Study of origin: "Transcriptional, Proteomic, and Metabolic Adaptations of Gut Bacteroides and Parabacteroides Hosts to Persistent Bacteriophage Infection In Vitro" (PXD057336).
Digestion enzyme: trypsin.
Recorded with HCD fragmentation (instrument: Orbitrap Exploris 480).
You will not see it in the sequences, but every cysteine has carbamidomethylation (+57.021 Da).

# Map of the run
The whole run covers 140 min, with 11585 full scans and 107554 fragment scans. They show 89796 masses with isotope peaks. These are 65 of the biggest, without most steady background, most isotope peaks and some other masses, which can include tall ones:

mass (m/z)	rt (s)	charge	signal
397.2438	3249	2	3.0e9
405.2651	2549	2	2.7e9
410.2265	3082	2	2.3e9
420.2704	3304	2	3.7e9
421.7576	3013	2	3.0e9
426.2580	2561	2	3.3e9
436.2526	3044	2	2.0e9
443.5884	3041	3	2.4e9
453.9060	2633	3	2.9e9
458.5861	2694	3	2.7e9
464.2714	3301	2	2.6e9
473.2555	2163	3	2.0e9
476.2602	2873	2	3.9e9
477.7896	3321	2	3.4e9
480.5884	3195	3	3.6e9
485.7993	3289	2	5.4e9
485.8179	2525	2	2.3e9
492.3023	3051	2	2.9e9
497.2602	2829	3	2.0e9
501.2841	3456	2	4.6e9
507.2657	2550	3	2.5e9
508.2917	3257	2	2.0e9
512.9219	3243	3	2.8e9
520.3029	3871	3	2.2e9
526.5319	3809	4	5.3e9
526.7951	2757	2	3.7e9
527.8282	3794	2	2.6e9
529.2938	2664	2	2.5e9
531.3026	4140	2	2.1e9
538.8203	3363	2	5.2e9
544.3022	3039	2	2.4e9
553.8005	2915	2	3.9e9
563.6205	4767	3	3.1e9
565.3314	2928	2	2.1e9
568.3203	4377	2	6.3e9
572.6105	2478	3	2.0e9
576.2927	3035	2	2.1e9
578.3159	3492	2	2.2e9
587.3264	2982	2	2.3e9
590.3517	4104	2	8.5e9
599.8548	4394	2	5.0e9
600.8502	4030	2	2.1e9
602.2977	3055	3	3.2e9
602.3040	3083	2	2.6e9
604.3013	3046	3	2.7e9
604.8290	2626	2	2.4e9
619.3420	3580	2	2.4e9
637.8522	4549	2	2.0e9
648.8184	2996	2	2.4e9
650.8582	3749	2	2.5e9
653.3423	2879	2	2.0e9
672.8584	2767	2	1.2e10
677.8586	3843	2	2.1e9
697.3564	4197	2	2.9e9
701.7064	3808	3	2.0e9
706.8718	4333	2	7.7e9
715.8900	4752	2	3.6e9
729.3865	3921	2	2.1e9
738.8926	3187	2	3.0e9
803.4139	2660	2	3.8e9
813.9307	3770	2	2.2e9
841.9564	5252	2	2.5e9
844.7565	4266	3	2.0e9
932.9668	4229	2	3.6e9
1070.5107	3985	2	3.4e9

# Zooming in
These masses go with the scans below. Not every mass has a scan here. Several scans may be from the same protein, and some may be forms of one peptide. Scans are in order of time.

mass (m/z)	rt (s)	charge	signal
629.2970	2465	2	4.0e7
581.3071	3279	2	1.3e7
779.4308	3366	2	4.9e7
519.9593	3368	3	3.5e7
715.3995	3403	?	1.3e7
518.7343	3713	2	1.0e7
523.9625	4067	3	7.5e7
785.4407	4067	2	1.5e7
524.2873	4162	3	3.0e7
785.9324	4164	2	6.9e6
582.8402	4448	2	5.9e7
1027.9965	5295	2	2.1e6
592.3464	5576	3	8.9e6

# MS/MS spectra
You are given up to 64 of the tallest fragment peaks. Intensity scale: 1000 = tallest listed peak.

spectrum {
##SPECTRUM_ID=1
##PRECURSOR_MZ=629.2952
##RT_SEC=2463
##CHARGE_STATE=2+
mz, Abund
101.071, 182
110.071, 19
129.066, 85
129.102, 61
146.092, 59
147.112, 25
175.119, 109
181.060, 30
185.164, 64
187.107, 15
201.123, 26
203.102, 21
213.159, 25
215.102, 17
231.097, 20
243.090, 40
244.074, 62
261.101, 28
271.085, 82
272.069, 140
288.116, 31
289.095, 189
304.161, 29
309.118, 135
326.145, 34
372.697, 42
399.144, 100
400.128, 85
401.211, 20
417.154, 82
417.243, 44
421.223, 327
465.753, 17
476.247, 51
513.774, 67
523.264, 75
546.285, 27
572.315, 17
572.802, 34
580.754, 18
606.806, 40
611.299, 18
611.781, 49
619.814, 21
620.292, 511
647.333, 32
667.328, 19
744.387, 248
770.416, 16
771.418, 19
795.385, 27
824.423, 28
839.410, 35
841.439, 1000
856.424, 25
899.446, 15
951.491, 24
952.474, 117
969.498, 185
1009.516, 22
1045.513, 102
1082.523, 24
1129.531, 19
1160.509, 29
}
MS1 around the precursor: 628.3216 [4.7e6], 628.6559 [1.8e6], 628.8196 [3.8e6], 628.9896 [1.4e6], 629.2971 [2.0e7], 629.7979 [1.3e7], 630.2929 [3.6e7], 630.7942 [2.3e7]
Marked peaks: y7 at 841.439; parent-H2O^2 at 620.292; y7^2 at 421.223; y6 at 744.387; b2 at 289.095; y8 at 969.498; a1 at 101.071; b2-NH3 at 272.069; y8-NH3 at 952.474; y1 at 175.119; b3-H2O at 399.144; b3-NH3 at 400.128; b3 at 417.154; b2-H2O at 271.085; y8-H2O^2 at 476.247; y3 at 417.243; y6^2 at 372.697; y5 at 647.333; y2 at 304.161; a2 at 261.101; y4 at 546.285; y8-H2O at 951.491; TE-CO internal at 203.102; TE internal at 231.097; y9 at 1129.531; PPTEIE internal at 667.328
ID: QCQPPTEIER
Match probability: 0.99

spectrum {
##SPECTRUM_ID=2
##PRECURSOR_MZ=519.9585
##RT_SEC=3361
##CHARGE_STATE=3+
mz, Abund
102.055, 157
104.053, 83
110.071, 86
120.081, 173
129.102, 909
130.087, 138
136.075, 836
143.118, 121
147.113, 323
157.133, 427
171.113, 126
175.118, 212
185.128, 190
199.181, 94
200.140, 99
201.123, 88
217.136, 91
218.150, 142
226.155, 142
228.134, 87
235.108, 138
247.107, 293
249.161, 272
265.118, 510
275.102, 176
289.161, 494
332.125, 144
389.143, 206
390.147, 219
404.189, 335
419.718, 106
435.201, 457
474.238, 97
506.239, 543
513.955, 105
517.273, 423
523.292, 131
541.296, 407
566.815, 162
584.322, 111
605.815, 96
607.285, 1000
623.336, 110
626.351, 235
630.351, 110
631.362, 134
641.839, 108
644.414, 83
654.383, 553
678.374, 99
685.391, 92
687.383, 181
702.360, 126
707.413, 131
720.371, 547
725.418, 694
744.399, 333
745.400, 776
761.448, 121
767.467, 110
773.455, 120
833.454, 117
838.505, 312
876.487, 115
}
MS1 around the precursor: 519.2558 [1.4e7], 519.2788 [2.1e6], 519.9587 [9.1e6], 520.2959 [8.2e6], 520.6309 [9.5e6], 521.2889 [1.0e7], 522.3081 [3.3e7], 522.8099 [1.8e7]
Marked peaks: y6 at 607.285; y1-H2O at 129.102; b7 at 725.418; PKDTVI internal at 654.383; y7 at 720.371; y5 at 506.239; y4 at 435.201; a2 at 157.133; PKDTV internal at 541.296; y1 at 147.113; b8 at 838.505; b6 at 626.351; TAGC internal at 390.147; b2 at 185.128; y13^2 at 687.383; y2 at 218.150; y1-NH3 at 130.087; b7-H2O at 707.413; y7-H2O at 702.360; y8 at 833.454; parent-H2O^3 at 513.955; y2-H2O at 200.140; y13-H2O^2 at 678.374; y2-NH3 at 201.123
ID: ALPKDTVILTAGCAK
Match probability: 0.99

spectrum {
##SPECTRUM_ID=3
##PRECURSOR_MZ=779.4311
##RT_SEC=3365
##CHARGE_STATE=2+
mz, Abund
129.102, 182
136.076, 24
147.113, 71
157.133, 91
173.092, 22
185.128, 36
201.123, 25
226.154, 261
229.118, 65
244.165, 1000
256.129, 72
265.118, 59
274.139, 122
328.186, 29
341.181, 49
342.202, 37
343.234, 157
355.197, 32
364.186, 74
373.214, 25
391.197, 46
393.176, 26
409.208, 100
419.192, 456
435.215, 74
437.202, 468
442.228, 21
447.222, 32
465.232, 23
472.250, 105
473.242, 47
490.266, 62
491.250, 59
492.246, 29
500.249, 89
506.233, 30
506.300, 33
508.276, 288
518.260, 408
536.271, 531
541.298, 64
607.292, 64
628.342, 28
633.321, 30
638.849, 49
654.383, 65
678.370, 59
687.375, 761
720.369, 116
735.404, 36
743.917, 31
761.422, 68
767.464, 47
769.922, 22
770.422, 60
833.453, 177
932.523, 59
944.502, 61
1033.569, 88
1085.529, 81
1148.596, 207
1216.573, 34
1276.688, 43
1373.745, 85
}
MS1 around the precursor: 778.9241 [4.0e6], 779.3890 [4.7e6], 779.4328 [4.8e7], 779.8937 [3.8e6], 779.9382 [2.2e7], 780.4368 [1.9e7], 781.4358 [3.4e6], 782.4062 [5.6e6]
The same neutral mass as scan 2, in a different charge state and at about the same time. Recurring here: that scan's b2, y1, y5, y6, y7, y8 and y13^2.
Marked peaks: y13^2 at 687.375; b5-NH3 at 508.276; y11 at 1148.596; y1-H2O at 129.102; y8 at 833.453; y7 at 720.369; a2 at 157.133; y10 at 1033.569; y13 at 1373.745; y1 at 147.113; PKDTVI internal at 654.383; y6 at 607.292; PKDTV internal at 541.298; y9 at 932.523; y13-H2O^2 at 678.370; y12^2 at 638.849; PKD internal at 341.181; y12 at 1276.688; b2 at 185.128; y14-NH3^2 at 735.404; y14^2 at 743.917; y5 at 506.233; y2-NH3 at 201.123; PKDT internal at 442.228
ID: ALPKDTVILTAGCAK
Match probability: 0.90

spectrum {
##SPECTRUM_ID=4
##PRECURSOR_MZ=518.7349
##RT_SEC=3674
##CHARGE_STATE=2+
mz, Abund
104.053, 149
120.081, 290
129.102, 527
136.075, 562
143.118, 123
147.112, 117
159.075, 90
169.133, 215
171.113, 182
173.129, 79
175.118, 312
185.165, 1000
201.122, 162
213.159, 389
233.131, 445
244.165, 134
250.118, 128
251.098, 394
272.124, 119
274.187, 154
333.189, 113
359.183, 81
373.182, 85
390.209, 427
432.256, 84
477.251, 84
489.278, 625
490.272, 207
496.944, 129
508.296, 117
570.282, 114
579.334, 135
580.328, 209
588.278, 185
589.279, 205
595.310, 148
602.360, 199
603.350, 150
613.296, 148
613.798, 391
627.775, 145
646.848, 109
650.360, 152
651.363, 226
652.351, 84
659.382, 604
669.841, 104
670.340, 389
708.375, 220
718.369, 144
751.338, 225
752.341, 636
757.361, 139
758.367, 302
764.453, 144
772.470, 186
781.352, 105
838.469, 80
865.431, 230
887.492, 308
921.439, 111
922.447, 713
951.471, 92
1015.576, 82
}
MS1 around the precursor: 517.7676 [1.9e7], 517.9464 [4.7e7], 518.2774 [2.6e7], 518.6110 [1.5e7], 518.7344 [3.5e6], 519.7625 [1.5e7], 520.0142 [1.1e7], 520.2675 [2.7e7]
Marked peaks: Y immonium at 136.075; y1-H2O at 129.102; a2 at 251.098; y6 at 758.367; F immonium at 120.081; y2-NH3 at 201.122; y5 at 595.310; y1 at 147.112; y7 at 921.439
ID: DYYTEFAK
Match probability: 0.90

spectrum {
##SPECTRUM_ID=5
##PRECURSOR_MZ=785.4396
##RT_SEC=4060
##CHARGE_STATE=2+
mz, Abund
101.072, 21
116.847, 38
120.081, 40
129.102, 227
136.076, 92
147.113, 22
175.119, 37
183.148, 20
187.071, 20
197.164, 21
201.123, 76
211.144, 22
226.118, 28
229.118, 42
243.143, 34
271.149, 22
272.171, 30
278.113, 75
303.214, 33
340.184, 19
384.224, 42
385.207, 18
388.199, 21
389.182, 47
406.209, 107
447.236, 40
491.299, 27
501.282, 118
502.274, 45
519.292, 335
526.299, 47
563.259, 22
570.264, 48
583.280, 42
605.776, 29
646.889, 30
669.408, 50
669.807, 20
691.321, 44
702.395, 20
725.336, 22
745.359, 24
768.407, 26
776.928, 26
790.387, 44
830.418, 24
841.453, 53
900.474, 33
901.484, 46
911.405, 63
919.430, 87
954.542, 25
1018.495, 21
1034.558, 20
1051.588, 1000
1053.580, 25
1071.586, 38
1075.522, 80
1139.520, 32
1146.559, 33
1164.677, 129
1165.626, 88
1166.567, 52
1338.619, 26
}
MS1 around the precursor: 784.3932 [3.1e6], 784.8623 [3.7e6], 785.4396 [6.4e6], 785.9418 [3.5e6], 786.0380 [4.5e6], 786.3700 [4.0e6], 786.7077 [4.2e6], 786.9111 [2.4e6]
Marked peaks: y10 at 1051.588; b4 at 519.292; y11 at 1164.677; b4-H2O at 501.282; b3 at 406.209; Y immonium at 136.076; DI-CO internal at 201.123; b2 at 278.113; y8 at 841.453; y6 at 669.408; b3-NH3 at 389.182; y10^2 at 526.299; b8 at 901.484; DI internal at 229.118; y1 at 175.119; NK internal at 243.143; y12^2 at 646.889; y2 at 272.171; a4 at 491.299; parent-NH3^2 at 776.928; y9 at 954.542; LP internal at 211.144; b3-H2O at 388.199; y10-NH3 at 1034.558; LP-CO internal at 183.148
ID: YNKLPLGDINGIPR
Match probability: 0.99
Looks chimeric with: RNPPMEADLDAAGVEVQCERV, charge 3, m/z 786.04; its peaks: b2 at 271.149; y4 at 563.259; y5 at 691.321; b6 at 725.336; y6 at 790.387; b8 at 911.405; y7 at 919.430; y8 at 1018.495; y9 at 1075.522; b10 at 1139.520; y10 at 1146.559; b13 at 1338.619

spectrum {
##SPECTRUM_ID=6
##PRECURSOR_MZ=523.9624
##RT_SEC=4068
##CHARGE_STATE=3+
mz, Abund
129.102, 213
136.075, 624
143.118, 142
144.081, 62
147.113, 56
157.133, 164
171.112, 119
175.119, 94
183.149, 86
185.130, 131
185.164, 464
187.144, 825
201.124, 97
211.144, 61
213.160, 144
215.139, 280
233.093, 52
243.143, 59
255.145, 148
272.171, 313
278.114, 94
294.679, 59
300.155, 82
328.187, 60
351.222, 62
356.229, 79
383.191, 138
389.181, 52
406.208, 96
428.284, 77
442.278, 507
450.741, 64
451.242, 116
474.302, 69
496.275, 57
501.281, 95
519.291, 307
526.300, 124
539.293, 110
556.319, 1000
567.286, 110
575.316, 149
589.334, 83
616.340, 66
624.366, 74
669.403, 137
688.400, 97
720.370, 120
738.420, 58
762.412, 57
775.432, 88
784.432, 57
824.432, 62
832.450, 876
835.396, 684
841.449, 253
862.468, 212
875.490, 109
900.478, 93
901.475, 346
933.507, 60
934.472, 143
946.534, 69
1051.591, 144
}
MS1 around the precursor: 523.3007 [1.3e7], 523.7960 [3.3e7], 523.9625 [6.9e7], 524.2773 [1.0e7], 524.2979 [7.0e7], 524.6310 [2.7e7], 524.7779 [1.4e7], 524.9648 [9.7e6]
Same neutral mass as scan 5, in a different charge state and at about the same time. Shared peaks include that scan's b4, b8, y1, y2, y6, y8, y10 and y10^2.
Marked peaks: y5 at 556.319; Y immonium at 136.075; y4 at 442.278; b8 at 901.475; y2 at 272.171; b4 at 519.291; y8 at 841.449; y2-NH3 at 255.145; y10 at 1051.591; LG-CO internal at 143.118; PLGD internal at 383.191; y6 at 669.403; y10^2 at 526.300; LG internal at 171.112; b8^2 at 451.242; y5-NH3 at 539.293; b3 at 406.208; b4-H2O at 501.281; y1 at 175.119; b2 at 278.114; LP-CO internal at 183.149; NKL internal at 356.229; b5 at 616.340; y8-NH3 at 824.432; LP internal at 211.144; NK internal at 243.143; PLGDI internal at 496.275; y7 at 784.432; b3-NH3 at 389.181
ID: YNKLPLGDINGIPR
Match probability: 0.99
Looks chimeric with: LVDMDLSVR, charge 2, m/z 524.27; its peaks: b2 at 213.160; b3 at 328.187; y4 at 474.302; y6 at 720.370; y7 at 835.396

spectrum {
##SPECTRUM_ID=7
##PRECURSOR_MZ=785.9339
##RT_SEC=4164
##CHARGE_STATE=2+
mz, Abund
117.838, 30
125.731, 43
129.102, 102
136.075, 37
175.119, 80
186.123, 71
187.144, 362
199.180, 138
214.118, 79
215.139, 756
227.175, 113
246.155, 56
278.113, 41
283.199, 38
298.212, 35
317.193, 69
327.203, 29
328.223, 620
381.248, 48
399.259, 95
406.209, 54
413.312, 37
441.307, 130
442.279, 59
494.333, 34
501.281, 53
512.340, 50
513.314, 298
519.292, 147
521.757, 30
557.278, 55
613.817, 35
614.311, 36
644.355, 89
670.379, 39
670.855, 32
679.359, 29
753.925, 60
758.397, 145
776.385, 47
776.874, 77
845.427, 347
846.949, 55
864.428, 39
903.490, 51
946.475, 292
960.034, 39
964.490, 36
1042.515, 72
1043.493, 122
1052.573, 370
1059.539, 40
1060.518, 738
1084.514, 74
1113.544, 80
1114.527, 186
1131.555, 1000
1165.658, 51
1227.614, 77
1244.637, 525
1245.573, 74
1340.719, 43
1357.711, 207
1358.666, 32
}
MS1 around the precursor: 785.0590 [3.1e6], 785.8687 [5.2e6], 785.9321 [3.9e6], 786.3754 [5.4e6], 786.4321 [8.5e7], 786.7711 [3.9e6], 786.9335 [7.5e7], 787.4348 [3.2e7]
Compared with scan 6, this peptide measures about 0.99 Da heavier. Shared peaks include scan 6's b2, b3, b4, y1 and y4. Shifted by that mass: that scan's y10 to 1052.573.
Marked peaks: y10 at 1052.573; b4 at 519.292; y1 at 175.119; y4 at 442.279; b3 at 406.209; b4-H2O at 501.281; y11 at 1165.658; b2 at 278.113; Y immonium at 136.075
ID: YNKLPLGDIN[+0.9840]GIPR
Match probability: 0.65

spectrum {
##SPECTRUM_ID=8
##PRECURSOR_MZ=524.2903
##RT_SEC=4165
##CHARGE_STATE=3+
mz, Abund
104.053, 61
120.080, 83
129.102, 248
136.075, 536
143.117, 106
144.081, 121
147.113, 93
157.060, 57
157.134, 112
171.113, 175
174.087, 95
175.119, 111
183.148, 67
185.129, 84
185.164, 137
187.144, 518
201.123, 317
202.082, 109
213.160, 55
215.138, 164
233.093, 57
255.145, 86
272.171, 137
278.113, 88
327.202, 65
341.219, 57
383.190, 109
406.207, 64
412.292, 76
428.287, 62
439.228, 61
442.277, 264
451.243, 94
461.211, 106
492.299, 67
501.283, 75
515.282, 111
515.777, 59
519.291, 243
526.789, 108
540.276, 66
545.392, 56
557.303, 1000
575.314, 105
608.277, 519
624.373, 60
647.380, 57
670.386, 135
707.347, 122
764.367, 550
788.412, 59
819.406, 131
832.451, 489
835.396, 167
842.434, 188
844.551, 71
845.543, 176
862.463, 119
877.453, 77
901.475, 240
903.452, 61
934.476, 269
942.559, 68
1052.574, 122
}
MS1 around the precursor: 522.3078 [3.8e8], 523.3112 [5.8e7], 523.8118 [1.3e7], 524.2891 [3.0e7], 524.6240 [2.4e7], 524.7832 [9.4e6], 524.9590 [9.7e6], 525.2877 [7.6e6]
Against scan 6, the neutral mass is about 0.98 Da heavier. Recurring here: scan 6's b2, b3, b4, b8, b8^2, y1, y2 and y4. Shifted by that mass, divided by the ion's charge: scan 6's y5 to 557.303, y6 to 670.386, y8 to 842.434, y10 to 1052.574, y10^2 to 526.789.
Marked peaks: y5 at 557.303; Y immonium at 136.075; y4 at 442.277; b4 at 519.291; b8 at 901.475; y8 at 842.434; y2 at 272.171; y6 at 670.386; y10 at 1052.574; y1 at 175.119; PLGD internal at 383.190; y10^2 at 526.789; b8^2 at 451.243; b2 at 278.113; y2-NH3 at 255.145; b4-H2O at 501.283; y5-NH3 at 540.276; b3 at 406.207; y12^2 at 647.380
ID: YNKLPLGDIN[+0.9840]GIPR
Match probability: 0.99

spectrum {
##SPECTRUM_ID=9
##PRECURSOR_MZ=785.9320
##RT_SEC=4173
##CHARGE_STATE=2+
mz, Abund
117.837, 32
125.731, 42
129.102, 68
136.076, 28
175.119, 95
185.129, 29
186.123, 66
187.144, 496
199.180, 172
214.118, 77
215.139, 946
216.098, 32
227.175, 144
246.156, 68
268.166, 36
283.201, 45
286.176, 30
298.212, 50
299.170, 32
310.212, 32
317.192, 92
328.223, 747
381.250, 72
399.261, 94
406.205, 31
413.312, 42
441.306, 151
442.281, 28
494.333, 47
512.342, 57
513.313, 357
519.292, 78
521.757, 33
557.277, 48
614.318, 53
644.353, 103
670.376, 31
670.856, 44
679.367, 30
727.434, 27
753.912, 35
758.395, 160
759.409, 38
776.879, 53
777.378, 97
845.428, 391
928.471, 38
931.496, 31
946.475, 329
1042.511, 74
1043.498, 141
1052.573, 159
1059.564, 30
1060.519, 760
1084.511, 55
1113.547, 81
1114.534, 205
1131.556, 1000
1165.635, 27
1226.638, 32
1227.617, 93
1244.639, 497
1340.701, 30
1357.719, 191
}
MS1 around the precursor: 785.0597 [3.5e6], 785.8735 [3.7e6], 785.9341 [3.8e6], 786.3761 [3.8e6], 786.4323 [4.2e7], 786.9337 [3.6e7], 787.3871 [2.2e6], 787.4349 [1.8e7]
The same neutral mass and time as scan 8, whose b3, b4, y4, y6 and y10 are here too. So this is probably the same peptide, though this scan can't settle it alone.
Marked peaks: none made
ID: no reliable match

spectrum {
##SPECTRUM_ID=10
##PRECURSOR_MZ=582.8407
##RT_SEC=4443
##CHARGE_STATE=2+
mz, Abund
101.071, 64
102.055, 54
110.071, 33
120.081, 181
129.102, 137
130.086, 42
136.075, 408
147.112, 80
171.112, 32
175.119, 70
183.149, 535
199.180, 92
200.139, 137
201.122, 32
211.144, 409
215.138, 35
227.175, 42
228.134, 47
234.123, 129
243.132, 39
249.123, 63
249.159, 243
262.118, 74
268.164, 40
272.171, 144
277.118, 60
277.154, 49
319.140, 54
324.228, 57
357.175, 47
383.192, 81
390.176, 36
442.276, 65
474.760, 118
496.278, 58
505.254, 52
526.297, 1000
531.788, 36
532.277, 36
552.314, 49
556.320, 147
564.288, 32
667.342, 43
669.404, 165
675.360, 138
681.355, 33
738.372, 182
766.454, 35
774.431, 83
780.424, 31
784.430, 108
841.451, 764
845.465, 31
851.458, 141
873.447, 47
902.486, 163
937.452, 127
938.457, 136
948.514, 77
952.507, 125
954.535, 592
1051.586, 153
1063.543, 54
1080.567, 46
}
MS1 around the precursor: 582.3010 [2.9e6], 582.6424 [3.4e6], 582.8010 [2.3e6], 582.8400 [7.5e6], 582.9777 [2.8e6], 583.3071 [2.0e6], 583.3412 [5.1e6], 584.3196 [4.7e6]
Compared with scan 5, the neutral mass is about 405.20 Da lighter. The peaks in common include that scan's y1, y2, y6, y8, y9, y10 and y10^2. Shifted by that mass: scan 5's b8 to 496.278 (b5 here).
Marked peaks: y10^2 at 526.297; y8 at 841.451; y9 at 954.535; a2 at 183.149; b2 at 211.144; y6 at 669.404; y10 at 1051.586; y5 at 556.320; y2 at 272.171; IN-CO internal at 200.139; y7 at 784.430; PLGD internal at 383.192; y1 at 175.119; y4 at 442.276; b5 at 496.278; b3 at 324.228; IN internal at 228.134; PLG internal at 268.164; LG internal at 171.112; b8 at 780.424
ID: LPLGDINGIPR
Match probability: 0.99
Looks chimeric with: YIEFLQTGLENYKK, charge 3, m/z 582.64; its peaks: y1 at 147.112; b2 at 277.154; y4 at 552.314; y5 at 681.355; y7 at 851.458; y8 at 952.507; y9 at 1080.567

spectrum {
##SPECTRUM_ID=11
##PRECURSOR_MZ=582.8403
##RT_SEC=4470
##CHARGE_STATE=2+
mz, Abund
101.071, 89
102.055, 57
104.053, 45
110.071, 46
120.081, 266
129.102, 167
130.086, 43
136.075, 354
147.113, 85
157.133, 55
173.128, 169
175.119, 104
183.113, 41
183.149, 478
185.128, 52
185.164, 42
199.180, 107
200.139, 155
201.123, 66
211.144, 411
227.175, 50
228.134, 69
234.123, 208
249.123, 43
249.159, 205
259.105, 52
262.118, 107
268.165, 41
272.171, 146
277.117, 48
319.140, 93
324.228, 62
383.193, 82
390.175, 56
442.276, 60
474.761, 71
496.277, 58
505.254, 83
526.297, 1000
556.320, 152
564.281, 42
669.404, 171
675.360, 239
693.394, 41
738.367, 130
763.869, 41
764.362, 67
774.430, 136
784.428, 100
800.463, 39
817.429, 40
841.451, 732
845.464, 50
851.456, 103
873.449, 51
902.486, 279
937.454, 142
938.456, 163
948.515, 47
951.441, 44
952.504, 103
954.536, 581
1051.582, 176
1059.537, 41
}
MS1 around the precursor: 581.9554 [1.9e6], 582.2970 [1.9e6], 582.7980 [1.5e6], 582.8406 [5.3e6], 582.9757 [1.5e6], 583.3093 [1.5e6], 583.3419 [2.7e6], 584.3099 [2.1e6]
The same precursor as scan 10 and at about the same time. The peaks in common include scan 10's y4, y5, y6, y7, y8, y9, y10 and y10^2.
Marked peaks: y10^2 at 526.297; y8 at 841.451; y9 at 954.536; a2 at 183.149; b2 at 211.144; y10 at 1051.582; y6 at 669.404; IN-CO internal at 200.139; y5 at 556.320; y2 at 272.171; y1 at 175.119; y7 at 784.428; PLGD internal at 383.193; IN internal at 228.134; b3 at 324.228; y4 at 442.276; b5 at 496.277; PLG internal at 268.165
ID: LPLGDINGIPR
Match probability: 0.99
Looks chimeric with: NFGAVGIGLCR, charge 2, m/z 582.30; its peaks: b2 at 262.118; b3 at 319.140; b4 at 390.175; y4 at 505.254; y6 at 675.360; y7 at 774.430; y8 at 845.464; y9 at 902.486

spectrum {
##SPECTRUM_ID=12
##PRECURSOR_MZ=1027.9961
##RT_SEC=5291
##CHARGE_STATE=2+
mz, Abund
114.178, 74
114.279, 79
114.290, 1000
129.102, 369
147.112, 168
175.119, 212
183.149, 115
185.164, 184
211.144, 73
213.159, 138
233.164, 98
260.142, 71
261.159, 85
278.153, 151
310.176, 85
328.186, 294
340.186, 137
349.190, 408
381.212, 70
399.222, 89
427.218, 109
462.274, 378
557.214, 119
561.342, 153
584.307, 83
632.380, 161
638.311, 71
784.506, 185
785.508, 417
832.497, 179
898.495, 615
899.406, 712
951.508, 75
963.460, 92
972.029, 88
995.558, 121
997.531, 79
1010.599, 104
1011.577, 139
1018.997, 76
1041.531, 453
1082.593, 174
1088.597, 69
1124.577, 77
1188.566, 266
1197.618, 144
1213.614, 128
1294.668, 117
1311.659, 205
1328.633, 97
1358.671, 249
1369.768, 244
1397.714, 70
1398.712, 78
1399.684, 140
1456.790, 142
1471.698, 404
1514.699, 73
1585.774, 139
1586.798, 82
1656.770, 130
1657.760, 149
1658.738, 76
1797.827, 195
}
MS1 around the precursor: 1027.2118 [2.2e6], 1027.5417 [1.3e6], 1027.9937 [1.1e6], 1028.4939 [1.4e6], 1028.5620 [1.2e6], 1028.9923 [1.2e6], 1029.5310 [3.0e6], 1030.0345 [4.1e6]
Marked peaks: y3 at 349.190; y13 at 1471.698; y4 at 462.274; y1-H2O at 129.102; b3 at 328.186; y12 at 1311.659; a2 at 185.164; y8 at 832.497; y10 at 1082.593; y1 at 147.112; y6 at 632.380; y5 at 561.342; y2 at 278.153; y15 13C at 1657.760; y11 at 1197.618; b2 at 213.159; y15 at 1656.770; y9 at 995.558; b4 at 399.222; b3-H2O at 310.176; b6 at 584.307; parent-H2O^2 at 1018.997; y2-H2O at 260.142; b4-H2O at 381.212
ID: VLDAGQCNDSYSLAVIAMK
Match probability: 0.99

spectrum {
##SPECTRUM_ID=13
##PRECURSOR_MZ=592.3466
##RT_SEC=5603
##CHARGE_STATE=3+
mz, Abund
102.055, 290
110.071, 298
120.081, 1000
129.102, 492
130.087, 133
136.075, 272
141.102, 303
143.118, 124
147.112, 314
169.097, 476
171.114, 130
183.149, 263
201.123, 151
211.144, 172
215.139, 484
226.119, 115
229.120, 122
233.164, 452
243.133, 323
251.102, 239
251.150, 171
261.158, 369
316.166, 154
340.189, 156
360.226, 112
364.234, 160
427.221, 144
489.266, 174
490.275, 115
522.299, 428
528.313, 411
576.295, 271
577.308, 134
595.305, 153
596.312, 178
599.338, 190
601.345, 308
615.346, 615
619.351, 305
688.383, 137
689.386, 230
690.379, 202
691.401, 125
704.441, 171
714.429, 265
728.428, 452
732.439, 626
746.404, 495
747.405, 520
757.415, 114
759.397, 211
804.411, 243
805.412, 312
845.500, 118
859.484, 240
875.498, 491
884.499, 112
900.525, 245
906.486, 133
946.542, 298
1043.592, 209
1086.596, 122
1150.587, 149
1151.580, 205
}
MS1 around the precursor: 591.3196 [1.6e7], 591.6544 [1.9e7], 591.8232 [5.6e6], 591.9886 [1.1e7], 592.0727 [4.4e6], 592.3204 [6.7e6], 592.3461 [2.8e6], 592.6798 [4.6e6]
Marked peaks: F immonium at 120.081; b7 at 732.439; y6 at 615.346; y1-H2O at 129.102; y8 at 875.498; TL internal at 215.139; PA internal at 169.097; y7 at 728.428; y10^2 at 522.299; y5 at 528.313; y1 at 147.112; b6-H2O at 601.345; b6 at 619.351; PA-CO internal at 141.102; y9 at 946.542; H immonium at 110.071; b7-H2O at 714.429; LP-CO internal at 183.149; b9 at 900.525; y10 at 1043.592; LP internal at 211.144; b2 at 251.150; a7 at 704.441; b3 at 364.234; PAF internal at 316.166; y2-NH3 at 201.123; y1-NH3 at 130.087; LG internal at 171.114; LG-CO internal at 143.118
ID: IHLGPTLPAFLSPNVAK
Match probability: 0.99
Looks chimeric with: IFPIESPAIDSIEVNK, charge 3, m/z 591.32; its peaks: b2 at 261.158; y3 at 360.226; y4 at 489.266; y6 at 689.386; y7 at 804.411

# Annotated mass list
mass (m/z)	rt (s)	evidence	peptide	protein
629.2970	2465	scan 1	QCQPPTEIER	hcp
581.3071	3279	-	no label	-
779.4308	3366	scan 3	ALPKDTVILTAGCAK	hcp
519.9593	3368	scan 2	ALPKDTVILTAGCAK	hcp
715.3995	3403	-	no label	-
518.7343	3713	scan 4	DYYTEFAK	hcp
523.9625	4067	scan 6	YNKLPLGDINGIPR	hcp
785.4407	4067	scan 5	YNKLPLGDINGIPR	hcp
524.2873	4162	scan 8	YNKLPLGDIN[+0.9840]GIPR	hcp
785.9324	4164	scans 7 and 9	YNKLPLGDIN[+0.9840]GIPR (uncertain)	hcp, if the peptide is right
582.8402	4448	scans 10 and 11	LPLGDINGIPR	hcp
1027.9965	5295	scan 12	VLDAGQCNDSYSLAVIAMK	hcp
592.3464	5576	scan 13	IHLGPTLPAFLSPNVAK	hcp

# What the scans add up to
- Scans 1, 2, 3, 4, 5, 6, 8, 10, 11, 12 and 13: 7 peptides of Hydroxylamine reductase (hcp, A0A6N2UY24, Bacteroides intestinalis). These scans cover residues 359-368, 413-435, 438-470 and 511-527 of its 551 residues. Scan 7 may belong here too.